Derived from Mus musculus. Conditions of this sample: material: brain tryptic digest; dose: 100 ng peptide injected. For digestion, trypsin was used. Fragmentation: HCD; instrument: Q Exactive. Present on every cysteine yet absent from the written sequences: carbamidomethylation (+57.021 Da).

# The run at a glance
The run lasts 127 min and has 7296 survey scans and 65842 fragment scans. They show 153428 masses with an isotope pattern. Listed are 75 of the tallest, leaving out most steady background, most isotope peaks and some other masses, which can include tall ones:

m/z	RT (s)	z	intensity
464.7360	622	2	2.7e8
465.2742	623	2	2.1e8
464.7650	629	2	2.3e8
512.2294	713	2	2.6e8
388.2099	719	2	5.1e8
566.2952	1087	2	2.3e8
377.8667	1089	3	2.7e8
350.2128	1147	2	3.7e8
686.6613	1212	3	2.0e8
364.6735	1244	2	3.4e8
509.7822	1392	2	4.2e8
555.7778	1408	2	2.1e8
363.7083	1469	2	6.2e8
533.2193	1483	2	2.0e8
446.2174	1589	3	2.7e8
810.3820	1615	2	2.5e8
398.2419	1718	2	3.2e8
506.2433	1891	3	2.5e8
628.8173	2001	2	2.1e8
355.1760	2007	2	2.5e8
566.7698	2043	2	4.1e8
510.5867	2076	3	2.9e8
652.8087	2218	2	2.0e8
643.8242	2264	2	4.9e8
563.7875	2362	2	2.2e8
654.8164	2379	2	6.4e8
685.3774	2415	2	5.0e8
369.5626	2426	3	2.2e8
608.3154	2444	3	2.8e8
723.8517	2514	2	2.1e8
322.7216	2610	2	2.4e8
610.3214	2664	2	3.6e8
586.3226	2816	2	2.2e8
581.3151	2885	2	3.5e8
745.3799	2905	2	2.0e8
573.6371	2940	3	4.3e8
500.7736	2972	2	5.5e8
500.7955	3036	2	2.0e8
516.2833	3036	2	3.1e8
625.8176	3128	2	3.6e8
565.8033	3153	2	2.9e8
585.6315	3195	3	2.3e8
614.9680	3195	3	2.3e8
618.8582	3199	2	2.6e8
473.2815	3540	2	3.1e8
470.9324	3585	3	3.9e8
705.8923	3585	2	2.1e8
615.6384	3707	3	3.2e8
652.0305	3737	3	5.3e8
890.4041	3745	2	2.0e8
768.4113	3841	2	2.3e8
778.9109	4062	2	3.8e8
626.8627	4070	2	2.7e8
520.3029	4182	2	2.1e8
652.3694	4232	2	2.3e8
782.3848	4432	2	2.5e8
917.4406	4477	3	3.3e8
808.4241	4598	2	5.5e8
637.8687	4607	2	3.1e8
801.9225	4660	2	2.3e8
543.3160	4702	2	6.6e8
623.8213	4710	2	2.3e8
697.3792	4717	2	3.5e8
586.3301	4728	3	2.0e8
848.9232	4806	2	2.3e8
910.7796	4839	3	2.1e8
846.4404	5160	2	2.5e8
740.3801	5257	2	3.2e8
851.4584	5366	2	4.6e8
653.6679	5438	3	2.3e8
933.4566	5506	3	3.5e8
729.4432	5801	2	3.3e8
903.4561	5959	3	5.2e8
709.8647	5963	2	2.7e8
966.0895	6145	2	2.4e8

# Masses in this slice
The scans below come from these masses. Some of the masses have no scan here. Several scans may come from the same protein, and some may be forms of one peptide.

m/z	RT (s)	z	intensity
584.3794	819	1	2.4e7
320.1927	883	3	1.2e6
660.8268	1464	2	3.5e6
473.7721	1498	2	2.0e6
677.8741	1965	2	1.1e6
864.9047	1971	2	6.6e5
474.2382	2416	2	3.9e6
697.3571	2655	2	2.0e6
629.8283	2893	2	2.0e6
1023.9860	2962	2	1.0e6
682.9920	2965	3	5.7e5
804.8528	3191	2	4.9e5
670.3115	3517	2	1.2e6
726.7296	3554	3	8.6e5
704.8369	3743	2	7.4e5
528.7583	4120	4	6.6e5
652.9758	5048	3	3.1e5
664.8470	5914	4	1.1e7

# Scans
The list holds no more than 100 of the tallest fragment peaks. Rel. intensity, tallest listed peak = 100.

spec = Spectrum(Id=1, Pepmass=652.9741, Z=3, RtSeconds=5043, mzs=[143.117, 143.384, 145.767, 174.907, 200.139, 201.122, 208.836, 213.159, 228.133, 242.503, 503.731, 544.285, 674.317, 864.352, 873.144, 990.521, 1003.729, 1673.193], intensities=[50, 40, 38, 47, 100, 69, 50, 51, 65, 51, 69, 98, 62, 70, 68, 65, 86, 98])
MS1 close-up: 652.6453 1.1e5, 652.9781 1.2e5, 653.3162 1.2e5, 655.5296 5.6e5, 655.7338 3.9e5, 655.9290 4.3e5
Fragment annotation:
mz,ion
200.139,a2
228.133,b2
674.317,b7
864.352,y6
Proposed peptides:
1) NLGQGGFFASLCWQDQK as its M+1 isotope	tentative, 50%
2) anything else	tentative, 50%
From: Auxilin (Dnajc6, Q80TZ3), if the peptide is right

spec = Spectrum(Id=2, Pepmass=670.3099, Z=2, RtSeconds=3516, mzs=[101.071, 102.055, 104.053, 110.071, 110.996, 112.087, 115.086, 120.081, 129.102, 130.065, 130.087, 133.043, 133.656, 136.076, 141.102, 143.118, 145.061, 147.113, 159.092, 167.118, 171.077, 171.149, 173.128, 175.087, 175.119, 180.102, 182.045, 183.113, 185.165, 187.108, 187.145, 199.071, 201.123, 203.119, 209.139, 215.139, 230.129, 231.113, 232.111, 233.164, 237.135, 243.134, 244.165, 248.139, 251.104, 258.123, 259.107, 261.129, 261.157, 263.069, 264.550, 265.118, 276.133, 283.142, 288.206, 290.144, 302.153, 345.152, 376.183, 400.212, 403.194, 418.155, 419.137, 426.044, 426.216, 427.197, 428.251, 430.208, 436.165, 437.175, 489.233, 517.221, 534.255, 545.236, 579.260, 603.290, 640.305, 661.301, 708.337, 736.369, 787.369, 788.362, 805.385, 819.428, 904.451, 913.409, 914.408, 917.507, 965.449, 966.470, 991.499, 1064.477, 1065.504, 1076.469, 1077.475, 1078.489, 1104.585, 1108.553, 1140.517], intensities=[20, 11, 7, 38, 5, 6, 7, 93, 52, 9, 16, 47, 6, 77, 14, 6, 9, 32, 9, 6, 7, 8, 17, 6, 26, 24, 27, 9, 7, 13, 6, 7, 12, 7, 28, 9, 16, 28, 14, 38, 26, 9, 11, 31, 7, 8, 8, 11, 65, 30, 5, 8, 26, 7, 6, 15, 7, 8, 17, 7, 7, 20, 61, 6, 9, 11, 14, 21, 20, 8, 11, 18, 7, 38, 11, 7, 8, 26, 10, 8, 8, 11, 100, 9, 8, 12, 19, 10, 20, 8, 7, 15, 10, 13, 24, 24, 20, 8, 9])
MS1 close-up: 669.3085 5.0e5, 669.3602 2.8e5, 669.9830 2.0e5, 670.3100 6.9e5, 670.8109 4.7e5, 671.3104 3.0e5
Fragment annotation:
mz,ion
101.071,a1
120.081,Imm-F
129.102,y1-H2O
130.087,y1-NH3
133.043,Imm-C(cam)
147.113,y1
248.139,a2
258.123,b2-H2O
259.107,b2-NH3
261.157,y2
276.133,b2
302.153,internal-PGF
376.183,y3
403.194,y7^2
418.155,b3-H2O
419.137,b3-NH3
430.208,internal-PGFQ
436.165,b3
517.221,b4-H2O
545.236,internal-PGFQN(deam)
661.301,p-H2O^2
708.337,y6
788.362,y7-NH3
805.385,y7
904.451,y8
1064.477,y9
Proposed peptides:
1) QFCVPGFQN(deam)NK	fairly confident, 95%
From: Choline transporter-like protein 2 (Slc44a2, Q8BY89)

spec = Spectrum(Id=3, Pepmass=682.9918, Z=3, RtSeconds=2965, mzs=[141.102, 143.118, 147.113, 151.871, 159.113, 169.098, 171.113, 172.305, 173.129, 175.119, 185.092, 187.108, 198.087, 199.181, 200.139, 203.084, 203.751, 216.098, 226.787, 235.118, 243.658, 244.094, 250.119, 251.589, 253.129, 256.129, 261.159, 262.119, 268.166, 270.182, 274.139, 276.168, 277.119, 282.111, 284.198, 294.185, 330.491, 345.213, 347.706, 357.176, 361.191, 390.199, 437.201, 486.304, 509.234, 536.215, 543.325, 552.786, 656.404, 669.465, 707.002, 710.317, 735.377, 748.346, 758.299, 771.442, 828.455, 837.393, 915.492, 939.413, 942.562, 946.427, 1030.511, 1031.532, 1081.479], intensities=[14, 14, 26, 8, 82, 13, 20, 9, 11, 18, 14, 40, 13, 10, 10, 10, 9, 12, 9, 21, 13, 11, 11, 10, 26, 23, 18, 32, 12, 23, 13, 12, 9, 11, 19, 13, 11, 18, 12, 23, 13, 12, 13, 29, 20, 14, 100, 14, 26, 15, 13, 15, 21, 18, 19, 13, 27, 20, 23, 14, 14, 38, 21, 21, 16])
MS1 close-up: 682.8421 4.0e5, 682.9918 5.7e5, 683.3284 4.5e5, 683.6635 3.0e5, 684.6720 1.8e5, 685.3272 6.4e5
Fragment annotation:
mz,ion
159.113,a2
169.098,b2-H2O
175.119,y1
187.108,b2
198.087,internal-AGS-H2O
216.098,internal-AGS
243.658,y4^2
244.094,internal-DAG
256.129,b3-H2O
268.166,internal-LGP
274.139,b3
276.168,y2
357.176,b4-H2O
486.304,y4
543.325,y5
656.404,y6
771.442,y7
828.455,y8
915.492,y9
1030.511,y10
Proposed peptides:
1) SVSTPSDAGSQDSGDLGPLTR	confident, 99%
From: Cytoplasmic dynein 1 intermediate chain 1 (Dync1i1, O88485)

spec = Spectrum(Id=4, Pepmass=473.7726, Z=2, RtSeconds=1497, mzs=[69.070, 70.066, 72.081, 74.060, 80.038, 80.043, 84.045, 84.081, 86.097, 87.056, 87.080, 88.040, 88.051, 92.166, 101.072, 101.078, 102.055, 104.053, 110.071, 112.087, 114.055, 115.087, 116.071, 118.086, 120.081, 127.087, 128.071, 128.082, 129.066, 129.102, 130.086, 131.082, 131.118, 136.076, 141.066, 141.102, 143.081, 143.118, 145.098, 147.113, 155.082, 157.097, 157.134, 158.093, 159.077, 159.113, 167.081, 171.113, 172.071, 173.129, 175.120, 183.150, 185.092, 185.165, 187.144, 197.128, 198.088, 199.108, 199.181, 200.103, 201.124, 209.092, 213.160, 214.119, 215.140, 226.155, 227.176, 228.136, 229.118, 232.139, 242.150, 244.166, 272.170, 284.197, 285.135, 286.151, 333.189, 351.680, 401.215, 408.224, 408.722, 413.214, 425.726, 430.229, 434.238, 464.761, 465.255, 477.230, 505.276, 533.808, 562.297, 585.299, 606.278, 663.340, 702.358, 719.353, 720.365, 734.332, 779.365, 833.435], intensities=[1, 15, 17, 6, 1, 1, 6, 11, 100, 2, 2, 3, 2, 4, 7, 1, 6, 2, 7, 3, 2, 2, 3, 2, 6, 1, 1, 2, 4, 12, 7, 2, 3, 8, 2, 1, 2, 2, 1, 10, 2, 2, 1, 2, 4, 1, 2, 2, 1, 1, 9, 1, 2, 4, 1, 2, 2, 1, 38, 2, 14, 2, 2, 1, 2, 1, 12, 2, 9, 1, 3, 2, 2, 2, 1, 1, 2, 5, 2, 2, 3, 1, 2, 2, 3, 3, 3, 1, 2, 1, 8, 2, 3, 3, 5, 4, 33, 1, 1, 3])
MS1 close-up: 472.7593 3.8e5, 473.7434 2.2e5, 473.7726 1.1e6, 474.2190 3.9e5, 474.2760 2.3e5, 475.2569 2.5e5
Fragment annotation:
mz,ion
74.060,Imm-T
86.097,Imm-L/I
101.072,internal-GA-CO
112.087,Imm-R-NH3
129.066,internal-GA
131.082,internal-GT-CO
141.066,internal-GT-H2O
143.118,internal-LG-CO
158.093,y1-NH3
159.077,internal-GT
171.113,internal-LG
175.120,y1
199.181,a2
227.176,b2
232.139,y2
284.197,b3
333.189,y3
351.680,y8-H2O^2
408.224,y9-H2O^2
434.238,y4
464.761,p-H2O^2
465.255,p-NH3^2
505.276,y5
562.297,y6
663.340,y7
702.358,y8-H2O
720.365,y8
Proposed peptides:
1) LLGTGATTGR	confident, 99%
From: SH3 and multiple ankyrin repeat domains protein 3 (Shank3, Q4ACU6)

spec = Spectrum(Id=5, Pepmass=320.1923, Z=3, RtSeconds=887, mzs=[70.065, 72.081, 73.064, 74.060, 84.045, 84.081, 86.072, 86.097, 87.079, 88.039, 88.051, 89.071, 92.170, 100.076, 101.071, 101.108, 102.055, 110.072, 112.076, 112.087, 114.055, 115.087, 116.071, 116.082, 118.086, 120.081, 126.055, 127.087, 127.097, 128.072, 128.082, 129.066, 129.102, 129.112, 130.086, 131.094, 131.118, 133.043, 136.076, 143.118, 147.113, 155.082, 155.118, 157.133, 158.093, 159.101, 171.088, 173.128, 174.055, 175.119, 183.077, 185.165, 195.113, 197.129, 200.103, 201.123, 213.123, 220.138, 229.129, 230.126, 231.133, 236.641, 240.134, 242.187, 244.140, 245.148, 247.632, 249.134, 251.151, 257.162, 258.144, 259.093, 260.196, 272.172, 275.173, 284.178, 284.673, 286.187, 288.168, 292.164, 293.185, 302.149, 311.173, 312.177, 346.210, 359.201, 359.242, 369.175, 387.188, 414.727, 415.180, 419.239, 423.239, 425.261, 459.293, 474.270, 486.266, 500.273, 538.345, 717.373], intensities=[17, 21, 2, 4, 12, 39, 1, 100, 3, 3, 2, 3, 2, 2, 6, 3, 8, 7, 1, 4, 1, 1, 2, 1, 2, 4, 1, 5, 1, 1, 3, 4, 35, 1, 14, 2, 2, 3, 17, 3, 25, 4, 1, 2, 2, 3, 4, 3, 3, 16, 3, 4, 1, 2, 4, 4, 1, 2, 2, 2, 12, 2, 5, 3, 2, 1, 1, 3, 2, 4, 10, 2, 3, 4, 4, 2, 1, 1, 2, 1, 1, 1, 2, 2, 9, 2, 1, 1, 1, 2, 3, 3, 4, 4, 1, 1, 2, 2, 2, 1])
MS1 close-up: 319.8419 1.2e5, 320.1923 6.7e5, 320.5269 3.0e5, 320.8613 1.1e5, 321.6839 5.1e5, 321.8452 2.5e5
Fragment annotation:
mz,ion
74.060,y1^2
84.045,Imm-E-H2O
84.081,Imm-K-NH3
86.097,Imm-L/I
101.071,Imm-Q
101.108,Imm-K
102.055,Imm-E
129.102,y1-H2O
130.086,y1-NH3
147.113,y1
242.187,b2
257.162,y2-H2O
258.144,y2-NH3
275.173,y2
346.210,y3
369.175,internal-KEE-H2O
387.188,internal-KEE
414.727,y7-NH3^2
423.239,y7^2
459.293,y4
500.273,b4
717.373,y6
Proposed peptides:
1) LKEELAQK	fairly confident, 85%
2) ISLADIAQK	doubtful, 15%
Another sequence also explains some of the peaks.
From: Coronin-2B (Coro2b, Q8BH44)

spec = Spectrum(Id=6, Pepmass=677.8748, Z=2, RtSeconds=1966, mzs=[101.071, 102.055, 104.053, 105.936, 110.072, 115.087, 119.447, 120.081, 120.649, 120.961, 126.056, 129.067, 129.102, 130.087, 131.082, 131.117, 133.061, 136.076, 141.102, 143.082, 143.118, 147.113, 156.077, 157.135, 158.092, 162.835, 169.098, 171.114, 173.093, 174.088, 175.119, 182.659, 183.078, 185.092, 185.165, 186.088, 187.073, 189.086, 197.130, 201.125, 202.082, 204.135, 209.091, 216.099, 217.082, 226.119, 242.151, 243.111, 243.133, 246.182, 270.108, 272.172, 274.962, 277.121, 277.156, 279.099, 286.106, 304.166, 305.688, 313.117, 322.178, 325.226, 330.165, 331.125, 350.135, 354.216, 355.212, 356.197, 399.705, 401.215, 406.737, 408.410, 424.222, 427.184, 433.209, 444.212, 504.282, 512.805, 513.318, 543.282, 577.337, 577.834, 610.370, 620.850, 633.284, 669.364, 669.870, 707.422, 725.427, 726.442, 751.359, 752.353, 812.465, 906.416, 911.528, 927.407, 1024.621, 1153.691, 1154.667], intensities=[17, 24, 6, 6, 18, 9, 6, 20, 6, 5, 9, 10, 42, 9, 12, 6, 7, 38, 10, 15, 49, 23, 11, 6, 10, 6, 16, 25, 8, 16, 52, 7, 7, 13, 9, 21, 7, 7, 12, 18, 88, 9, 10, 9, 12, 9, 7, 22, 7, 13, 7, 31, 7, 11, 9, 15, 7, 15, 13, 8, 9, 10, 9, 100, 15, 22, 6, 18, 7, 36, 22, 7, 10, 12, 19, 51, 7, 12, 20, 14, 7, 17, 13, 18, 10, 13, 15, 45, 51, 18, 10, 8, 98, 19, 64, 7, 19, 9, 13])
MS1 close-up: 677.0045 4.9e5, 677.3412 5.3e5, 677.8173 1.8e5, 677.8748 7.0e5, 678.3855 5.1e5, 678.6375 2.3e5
Fragment annotation:
mz,ion
102.055,Imm-E
158.092,y1-NH3
174.088,a2
175.119,y1
185.092,internal-SP
189.086,internal-SE-CO
197.130,internal-PV
202.082,b2
217.082,internal-SE
243.133,internal-EL
304.166,y2
313.117,b3-H2O
325.226,internal-PVK
330.165,internal-SEL
331.125,b3
354.216,y6-H2O^2
401.215,y3
406.737,y7^2
427.184,b4-NH3
444.212,b4
512.805,y9^2
543.282,b5
577.337,y10^2
610.370,y5-H2O
620.850,y11^2
669.364,p-NH3^2
669.870,p-NH3^2 isotope
707.422,y6-H2O
725.427,y6
812.465,y7
911.528,y8
1024.621,y9
Proposed peptides:
1) NSELVSPVKPER	confident, 99%
From: G protein-regulated inducer of neurite outgrowth 1 (Gprin1, Q3UNH4)

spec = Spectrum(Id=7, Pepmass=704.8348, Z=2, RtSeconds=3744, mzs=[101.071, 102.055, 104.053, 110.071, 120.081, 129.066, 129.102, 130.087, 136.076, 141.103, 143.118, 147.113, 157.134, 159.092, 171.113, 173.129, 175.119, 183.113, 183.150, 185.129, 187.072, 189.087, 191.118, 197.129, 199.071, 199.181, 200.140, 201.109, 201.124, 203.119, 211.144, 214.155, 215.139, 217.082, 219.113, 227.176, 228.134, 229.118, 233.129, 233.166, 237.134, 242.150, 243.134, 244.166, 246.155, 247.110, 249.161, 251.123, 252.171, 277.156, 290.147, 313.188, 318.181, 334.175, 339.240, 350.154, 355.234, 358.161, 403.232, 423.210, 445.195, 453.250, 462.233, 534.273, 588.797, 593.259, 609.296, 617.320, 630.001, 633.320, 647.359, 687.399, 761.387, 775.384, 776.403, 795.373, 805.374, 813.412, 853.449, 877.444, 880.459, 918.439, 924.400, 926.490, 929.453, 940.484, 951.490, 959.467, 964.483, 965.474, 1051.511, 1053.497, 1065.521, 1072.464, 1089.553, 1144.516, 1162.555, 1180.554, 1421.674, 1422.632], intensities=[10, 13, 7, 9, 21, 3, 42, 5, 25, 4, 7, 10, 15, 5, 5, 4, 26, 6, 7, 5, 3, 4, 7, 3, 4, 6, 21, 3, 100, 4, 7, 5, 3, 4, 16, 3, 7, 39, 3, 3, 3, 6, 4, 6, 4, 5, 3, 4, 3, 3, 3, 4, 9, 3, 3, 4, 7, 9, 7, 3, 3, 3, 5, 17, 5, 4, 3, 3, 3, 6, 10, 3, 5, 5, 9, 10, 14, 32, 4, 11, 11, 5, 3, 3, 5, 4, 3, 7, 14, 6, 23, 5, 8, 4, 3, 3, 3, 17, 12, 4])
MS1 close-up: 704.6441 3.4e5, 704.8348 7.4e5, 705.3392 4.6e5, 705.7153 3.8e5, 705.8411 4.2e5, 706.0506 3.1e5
Fragment annotation:
mz,ion
102.055,Imm-E
104.053,Imm-M
175.119,y1
201.124,a2
229.118,b2
290.147,y2
358.161,b3
403.232,y3
445.195,b4
534.273,y4
647.359,y5
776.403,y6
877.444,y7
964.483,y8
1051.511,y9
1162.555,y10-H2O
1180.554,y10
Proposed peptides:
1) DIESSTEIMLDR	confident, 99%
From: Diacylglycerol kinase beta (Dgkb, Q6NS52)
Probably mixed in: NLKPIKPMQFLGDEETVR (3+), giving b2 228.134, y5 633.320, y7 805.374, y9 1065.521, y12 1421.674

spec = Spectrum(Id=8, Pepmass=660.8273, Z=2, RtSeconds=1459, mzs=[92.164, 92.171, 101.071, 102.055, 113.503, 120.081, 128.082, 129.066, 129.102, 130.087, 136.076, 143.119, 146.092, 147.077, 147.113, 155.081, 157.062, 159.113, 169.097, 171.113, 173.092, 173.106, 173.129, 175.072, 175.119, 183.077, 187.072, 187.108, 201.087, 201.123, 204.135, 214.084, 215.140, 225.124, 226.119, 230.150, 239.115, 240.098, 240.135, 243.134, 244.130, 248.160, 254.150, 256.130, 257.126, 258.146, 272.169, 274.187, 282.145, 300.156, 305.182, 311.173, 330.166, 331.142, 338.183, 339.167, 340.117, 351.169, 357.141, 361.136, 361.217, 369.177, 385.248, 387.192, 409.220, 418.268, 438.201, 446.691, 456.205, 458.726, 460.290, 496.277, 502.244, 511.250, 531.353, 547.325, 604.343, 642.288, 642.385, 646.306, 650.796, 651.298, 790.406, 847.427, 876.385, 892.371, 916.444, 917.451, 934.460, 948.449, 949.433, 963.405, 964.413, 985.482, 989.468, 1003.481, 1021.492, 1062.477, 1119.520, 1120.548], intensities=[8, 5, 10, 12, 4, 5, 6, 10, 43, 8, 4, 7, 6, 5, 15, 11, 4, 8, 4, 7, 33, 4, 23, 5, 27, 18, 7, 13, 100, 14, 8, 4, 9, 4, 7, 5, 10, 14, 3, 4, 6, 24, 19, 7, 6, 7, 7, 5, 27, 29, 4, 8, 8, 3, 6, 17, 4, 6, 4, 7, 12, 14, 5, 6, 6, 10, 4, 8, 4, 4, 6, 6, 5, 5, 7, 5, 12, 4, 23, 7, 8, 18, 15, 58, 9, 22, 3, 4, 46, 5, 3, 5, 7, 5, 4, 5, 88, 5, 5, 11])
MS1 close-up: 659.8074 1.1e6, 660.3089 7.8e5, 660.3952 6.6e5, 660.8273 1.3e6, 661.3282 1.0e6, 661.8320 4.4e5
Fragment annotation:
mz,ion
102.055,a1
143.119,internal-AV-CO
147.077,internal-SS-CO
157.062,internal-SS-H2O
159.113,internal-VS-CO
169.097,internal-VS-H2O
171.113,internal-AV
173.092,a2
175.072,internal-SS
175.119,y1
183.077,b2-H2O
187.072,internal-GE
187.108,internal-VS
201.087,b2
226.119,internal-GSV-H2O
240.135,internal-AVS-H2O
244.130,internal-GSV
258.146,internal-AVS
274.187,y2
282.145,b3-H2O
300.156,b3
361.136,internal-SSGE
361.217,y3
369.177,b4-H2O
387.192,b4
456.205,b5-H2O
458.726,y10-H2O^2
460.290,y4
502.244,y11-H2O^2
511.250,y11^2
547.325,y5
604.343,y6
790.406,y8
847.427,y9
916.444,y10-H2O
917.451,y10-H2O isotope
934.460,y10
1003.481,y11-H2O
1021.492,y11
Proposed peptides:
1) EAVSSGEGGSVSVR	confident, 99%
From: G protein-regulated inducer of neurite outgrowth 1 (Gprin1, Q3UNH4)

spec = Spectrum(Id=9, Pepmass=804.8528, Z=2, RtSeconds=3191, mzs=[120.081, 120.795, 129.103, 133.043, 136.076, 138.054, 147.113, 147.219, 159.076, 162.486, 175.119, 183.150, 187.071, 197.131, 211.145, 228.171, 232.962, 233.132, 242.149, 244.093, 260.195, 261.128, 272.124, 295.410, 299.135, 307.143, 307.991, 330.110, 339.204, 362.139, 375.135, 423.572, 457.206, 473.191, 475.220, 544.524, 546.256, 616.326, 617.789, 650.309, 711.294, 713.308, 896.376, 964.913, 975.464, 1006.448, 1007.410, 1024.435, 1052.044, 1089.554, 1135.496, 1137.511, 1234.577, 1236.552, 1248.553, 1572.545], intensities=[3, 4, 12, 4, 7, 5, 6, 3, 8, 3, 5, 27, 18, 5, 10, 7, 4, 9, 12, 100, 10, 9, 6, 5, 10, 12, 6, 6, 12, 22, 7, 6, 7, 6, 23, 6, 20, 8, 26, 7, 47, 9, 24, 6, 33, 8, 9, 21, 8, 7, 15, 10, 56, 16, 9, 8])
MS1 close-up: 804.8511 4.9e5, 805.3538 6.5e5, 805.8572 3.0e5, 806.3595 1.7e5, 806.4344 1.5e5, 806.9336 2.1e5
Fragment annotation:
mz,ion
120.081,Imm-F
129.103,y1-H2O
133.043,Imm-C(cam)
147.113,y1
159.076,a2
183.150,internal-PI-CO
187.071,b2
211.145,internal-PI
242.149,internal-IQ
244.093,b3
307.143,y2
339.204,internal-PIQ
375.135,b4
617.789,y10^2
711.294,y5
896.376,y7
1007.410,y8-NH3
1024.435,y8
1137.511,y9
1234.577,y10
Proposed peptides:
1) DAGMPIQGQPCFCK	confident, 99%
From: Protein argonaute-2 (Ago2, Q8CJG0) (or a close relative)
Probably mixed in: DVM(ox)ICPDTSLEDAK (2+), giving b3 362.139, b4 475.220, y9 975.464, y10 1135.496

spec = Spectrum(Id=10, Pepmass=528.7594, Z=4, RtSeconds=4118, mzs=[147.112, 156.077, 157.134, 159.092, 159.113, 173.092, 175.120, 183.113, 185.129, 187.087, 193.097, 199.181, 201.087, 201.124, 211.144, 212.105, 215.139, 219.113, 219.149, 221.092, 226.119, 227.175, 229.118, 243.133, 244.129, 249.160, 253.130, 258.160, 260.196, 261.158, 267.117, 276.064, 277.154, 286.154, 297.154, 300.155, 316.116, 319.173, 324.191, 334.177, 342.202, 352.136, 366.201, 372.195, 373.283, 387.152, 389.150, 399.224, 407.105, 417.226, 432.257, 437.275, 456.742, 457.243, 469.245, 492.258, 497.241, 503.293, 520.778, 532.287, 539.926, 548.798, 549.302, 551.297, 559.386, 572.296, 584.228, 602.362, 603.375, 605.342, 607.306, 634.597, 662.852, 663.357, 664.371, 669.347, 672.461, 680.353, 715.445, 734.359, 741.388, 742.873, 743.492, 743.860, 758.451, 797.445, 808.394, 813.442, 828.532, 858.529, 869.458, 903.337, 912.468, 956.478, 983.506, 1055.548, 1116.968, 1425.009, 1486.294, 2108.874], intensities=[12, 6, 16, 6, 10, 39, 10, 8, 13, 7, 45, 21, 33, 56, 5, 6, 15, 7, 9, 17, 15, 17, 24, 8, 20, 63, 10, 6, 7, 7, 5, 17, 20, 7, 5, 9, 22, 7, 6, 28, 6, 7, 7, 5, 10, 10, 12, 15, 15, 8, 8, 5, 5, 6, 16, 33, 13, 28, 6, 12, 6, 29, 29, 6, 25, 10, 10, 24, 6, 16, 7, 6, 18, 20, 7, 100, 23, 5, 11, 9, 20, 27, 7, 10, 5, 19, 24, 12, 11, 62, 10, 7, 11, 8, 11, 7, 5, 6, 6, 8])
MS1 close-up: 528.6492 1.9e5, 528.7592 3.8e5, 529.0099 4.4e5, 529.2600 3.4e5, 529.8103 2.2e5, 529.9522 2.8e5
Fragment annotation:
mz,ion
156.077,y1
249.160,a2
253.130,y2
277.154,b2
300.155,internal-LAD
334.177,b3
342.202,internal-DLL
366.201,y9^3
389.150,internal-CDL
399.224,y6^2
407.105,internal-MCD
417.226,internal-PYR
456.742,y7^2
457.243,y7^2 isotope
469.245,a4
492.258,y8^2
497.241,b4
548.798,y9^2
549.302,y9^2 isotope
572.296,y4
605.342,y10^2
662.852,y11^2
663.357,y11^2 isotope
669.347,y5
734.359,y12-NH3^2
742.873,y12^2
797.445,y6
808.394,y13^2
903.337,b7
912.468,y7
983.506,y8
Proposed peptides:
1) YLGYMCDLLADKPYRPH	confident, 99%
From: Auxilin (Dnajc6, Q80TZ3)

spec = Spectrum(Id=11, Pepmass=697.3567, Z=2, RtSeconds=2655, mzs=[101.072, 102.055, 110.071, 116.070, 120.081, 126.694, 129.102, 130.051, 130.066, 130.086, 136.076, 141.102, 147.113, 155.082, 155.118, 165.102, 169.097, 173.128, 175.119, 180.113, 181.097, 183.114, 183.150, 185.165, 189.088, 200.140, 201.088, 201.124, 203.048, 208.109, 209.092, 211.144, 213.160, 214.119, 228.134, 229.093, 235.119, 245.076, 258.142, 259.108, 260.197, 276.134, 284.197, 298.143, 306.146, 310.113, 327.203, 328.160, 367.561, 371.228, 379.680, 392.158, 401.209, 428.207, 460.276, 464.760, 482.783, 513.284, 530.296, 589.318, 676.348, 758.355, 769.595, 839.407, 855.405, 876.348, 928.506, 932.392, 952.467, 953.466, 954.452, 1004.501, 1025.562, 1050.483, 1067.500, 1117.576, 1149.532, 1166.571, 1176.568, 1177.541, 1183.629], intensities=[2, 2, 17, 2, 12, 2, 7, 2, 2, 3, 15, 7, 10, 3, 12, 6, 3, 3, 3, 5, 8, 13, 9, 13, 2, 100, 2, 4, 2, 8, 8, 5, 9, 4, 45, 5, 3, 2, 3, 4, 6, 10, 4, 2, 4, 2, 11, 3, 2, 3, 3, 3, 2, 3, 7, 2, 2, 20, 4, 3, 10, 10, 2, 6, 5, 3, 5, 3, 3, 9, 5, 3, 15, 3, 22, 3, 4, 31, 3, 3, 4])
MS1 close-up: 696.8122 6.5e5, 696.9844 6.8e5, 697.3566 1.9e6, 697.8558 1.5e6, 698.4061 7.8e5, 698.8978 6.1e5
Fragment annotation:
mz,ion
102.055,Imm-E
129.102,y1-H2O
130.086,y1-NH3
136.076,Imm-Y
147.113,y1
185.165,internal-IV-CO
200.140,a2
201.088,internal-EA
213.160,internal-IV
214.119,internal-VN
228.134,b2
229.093,internal-NN
260.197,y2
327.203,b3
328.160,internal-VNN
371.228,y3-H2O
392.158,internal-NNY
460.276,y4
589.318,y5
676.348,y6
839.407,y7
1050.483,y9-NH3
1067.500,y9
1149.532,y10-NH3
1166.571,y10
Proposed peptides:
1) NIVNNYSEAEIK	confident, 99%
From: Epsin-2 (Epn2, Q8CHU3)

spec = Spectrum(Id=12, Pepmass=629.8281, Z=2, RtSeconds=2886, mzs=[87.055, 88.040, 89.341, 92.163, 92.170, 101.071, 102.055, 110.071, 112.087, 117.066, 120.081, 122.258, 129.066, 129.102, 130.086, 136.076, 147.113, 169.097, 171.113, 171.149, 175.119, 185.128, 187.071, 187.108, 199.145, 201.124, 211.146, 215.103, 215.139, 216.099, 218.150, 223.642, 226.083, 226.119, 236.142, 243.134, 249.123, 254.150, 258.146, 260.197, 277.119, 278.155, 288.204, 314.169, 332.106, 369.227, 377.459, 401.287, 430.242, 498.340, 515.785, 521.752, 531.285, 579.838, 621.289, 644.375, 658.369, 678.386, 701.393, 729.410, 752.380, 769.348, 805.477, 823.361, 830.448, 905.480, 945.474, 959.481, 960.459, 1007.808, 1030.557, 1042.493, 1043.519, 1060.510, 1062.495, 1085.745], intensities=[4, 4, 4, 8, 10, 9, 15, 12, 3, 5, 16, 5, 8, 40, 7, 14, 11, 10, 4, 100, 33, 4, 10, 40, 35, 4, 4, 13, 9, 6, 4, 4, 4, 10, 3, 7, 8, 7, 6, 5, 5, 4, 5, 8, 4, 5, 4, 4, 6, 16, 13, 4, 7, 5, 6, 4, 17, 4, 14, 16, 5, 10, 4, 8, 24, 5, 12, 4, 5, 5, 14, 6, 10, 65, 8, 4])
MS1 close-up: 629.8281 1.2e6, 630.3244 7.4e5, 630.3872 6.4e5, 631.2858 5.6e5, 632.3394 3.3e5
Fragment annotation:
mz,ion
88.040,Imm-D
112.087,Imm-R-NH3
171.149,a2
175.119,y1
187.108,internal-VD-CO
199.145,b2
211.146,internal-PL
215.103,internal-VD
288.204,y2
314.169,b3
332.106,internal-DDT
401.287,y3
498.340,y4
521.752,y9-H2O^2
658.369,y5
729.410,y6
830.448,y7
945.474,y8
1042.493,y9-H2O
1060.510,y9
Proposed peptides:
1) VVDDTACPLLR	confident, 99%
From: Choline transporter-like protein 2 (Slc44a2, Q8BY89)

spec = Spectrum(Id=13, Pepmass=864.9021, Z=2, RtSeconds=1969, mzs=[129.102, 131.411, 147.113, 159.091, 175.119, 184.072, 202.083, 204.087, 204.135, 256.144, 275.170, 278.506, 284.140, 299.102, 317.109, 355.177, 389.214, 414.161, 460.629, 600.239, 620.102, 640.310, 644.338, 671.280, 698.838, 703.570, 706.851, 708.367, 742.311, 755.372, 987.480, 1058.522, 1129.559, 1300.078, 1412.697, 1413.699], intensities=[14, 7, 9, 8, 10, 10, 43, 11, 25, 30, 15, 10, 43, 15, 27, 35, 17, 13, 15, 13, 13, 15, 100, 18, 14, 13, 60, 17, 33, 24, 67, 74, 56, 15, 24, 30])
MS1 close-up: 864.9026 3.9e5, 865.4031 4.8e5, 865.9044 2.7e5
Fragment annotation:
mz,ion
129.102,y1-H2O
147.113,y1
159.091,Imm-W
184.072,b2-H2O
202.083,b2
204.135,y2
256.144,internal-PW-CO
275.170,y3
284.140,internal-PW
299.102,b3-H2O
317.109,b3
355.177,internal-PWA
389.214,y4
414.161,b4
600.239,b5
644.338,y7
671.280,b6
706.851,y14^2
742.311,b7
755.372,y8-NH3
987.480,y10
1058.522,y11
1129.559,y12
1412.697,y14
1413.699,y14 isotope
Proposed peptides:
1) NSDPWAASQQPASNAGK	confident, 99%
From: Epsin-2 (Epn2, Q8CHU3)

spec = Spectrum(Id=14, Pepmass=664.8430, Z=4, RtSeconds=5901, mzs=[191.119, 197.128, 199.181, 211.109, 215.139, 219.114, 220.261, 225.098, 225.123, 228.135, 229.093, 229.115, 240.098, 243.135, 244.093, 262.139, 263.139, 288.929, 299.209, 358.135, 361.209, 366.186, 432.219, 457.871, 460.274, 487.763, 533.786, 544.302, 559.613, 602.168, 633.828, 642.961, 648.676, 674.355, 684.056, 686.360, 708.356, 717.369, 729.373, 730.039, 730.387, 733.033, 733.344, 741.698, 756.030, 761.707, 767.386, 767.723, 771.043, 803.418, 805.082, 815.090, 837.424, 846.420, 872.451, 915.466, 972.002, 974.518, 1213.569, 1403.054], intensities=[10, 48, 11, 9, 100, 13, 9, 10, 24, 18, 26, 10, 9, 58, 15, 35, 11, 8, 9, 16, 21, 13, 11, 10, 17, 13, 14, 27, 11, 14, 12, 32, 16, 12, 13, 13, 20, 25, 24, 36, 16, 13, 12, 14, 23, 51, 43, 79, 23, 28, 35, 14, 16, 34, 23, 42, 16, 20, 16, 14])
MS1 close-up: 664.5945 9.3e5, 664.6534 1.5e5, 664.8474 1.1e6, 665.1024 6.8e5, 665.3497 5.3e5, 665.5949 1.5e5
Fragment annotation:
mz,ion
215.139,a2
225.098,internal-SH
225.123,b2-H2O
243.135,b2
244.093,internal-NE
262.139,y2
361.209,y3
460.274,y4
487.763,y8^2
544.302,y9^2
717.369,y6
729.373,y18^3
733.033,b18^3
767.723,y19^3
803.418,y13^2
837.424,b21^3
846.420,y7
915.466,y15^2
972.002,y16^2
974.518,y8
Proposed peptides:
1) ELIN(deam)NELSHFLEEIKEQEVVDK	doubtful, 35%
2) ELINN(deam)ELSHFLEEIKEQEVVDK	doubtful, 30%
3) ELINNELSHFLEEIKEQEVVDK as its M+1 isotope	doubtful, 25%
From: Protein S100-B (S100b, P50114)

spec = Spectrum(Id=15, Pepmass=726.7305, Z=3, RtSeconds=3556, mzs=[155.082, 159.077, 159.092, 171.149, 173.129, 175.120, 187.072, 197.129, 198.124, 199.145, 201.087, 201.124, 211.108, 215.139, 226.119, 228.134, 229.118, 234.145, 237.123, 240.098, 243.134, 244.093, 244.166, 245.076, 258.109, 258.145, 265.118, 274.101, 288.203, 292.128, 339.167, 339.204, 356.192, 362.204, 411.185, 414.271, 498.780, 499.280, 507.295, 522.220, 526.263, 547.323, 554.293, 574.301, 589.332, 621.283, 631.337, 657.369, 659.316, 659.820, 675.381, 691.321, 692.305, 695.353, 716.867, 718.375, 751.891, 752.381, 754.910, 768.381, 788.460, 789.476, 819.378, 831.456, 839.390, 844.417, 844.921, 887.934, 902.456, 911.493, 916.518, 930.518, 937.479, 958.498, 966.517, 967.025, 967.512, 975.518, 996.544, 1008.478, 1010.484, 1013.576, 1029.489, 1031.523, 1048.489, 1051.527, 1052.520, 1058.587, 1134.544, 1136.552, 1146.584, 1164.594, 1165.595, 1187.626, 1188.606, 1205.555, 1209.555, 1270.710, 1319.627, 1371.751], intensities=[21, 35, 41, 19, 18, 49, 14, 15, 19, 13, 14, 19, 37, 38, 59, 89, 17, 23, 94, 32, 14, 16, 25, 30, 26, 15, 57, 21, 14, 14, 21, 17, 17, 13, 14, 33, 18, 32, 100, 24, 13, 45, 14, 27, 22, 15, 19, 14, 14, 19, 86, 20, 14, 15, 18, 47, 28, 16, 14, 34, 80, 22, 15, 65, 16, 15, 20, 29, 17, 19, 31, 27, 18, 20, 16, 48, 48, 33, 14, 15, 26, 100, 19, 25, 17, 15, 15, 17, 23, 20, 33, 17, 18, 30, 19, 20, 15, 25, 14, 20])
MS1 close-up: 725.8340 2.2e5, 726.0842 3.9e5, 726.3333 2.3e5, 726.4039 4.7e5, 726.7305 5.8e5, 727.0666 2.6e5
Fragment annotation: nothing assigned
Proposed peptides: not identified

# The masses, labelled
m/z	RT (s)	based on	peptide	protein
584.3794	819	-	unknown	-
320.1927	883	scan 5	LKEELAQK	Coro2b
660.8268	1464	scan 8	EAVSSGEGGSVSVR	Gprin1
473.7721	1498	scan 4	LLGTGATTGR	Shank3
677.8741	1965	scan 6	NSELVSPVKPER	Gprin1
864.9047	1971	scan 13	NSDPWAASQQPASNAGK	Epn2
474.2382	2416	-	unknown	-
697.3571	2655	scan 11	NIVNNYSEAEIK	Epn2
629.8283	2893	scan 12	VVDDTACPLLR	Slc44a2
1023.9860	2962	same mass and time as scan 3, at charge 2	SVSTPSDAGSQDSGDLGPLTR	Dync1i1
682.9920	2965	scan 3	SVSTPSDAGSQDSGDLGPLTR	Dync1i1
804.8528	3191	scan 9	DAGMPIQGQPCFCK	Ago2 (or a close relative)
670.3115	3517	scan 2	QFCVPGFQN(deam)NK	Slc44a2
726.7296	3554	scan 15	unknown	-
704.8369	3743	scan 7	DIESSTEIMLDR	Dgkb
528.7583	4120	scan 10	YLGYMCDLLADKPYRPH	Dnajc6
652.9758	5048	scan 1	NLGQGGFFASLCWQDQK as its M+1 isotope (only a guess)	Dnajc6, if the peptide is right
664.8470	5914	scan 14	ELIN(deam)NELSHFLEEIKEQEVVDK (modification uncertain)	S100b

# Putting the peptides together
- Scans 2 and 12: 2 peptides of Choline transporter-like protein 2 (Slc44a2, Q8BY89). These scans cover residues 137-147 and 395-405 of its 706 residues.
- Scans 6 and 8: 2 peptides of G protein-regulated inducer of neurite outgrowth 1 (Gprin1, Q3UNH4). These scans cover residues 312-325 and 364-375 of its 932 residues.
- Scans 11 and 13: 2 peptides of Epsin-2 (Epn2, Q8CHU3). These scans cover residues 12-23 and 368-384 of its 595 residues.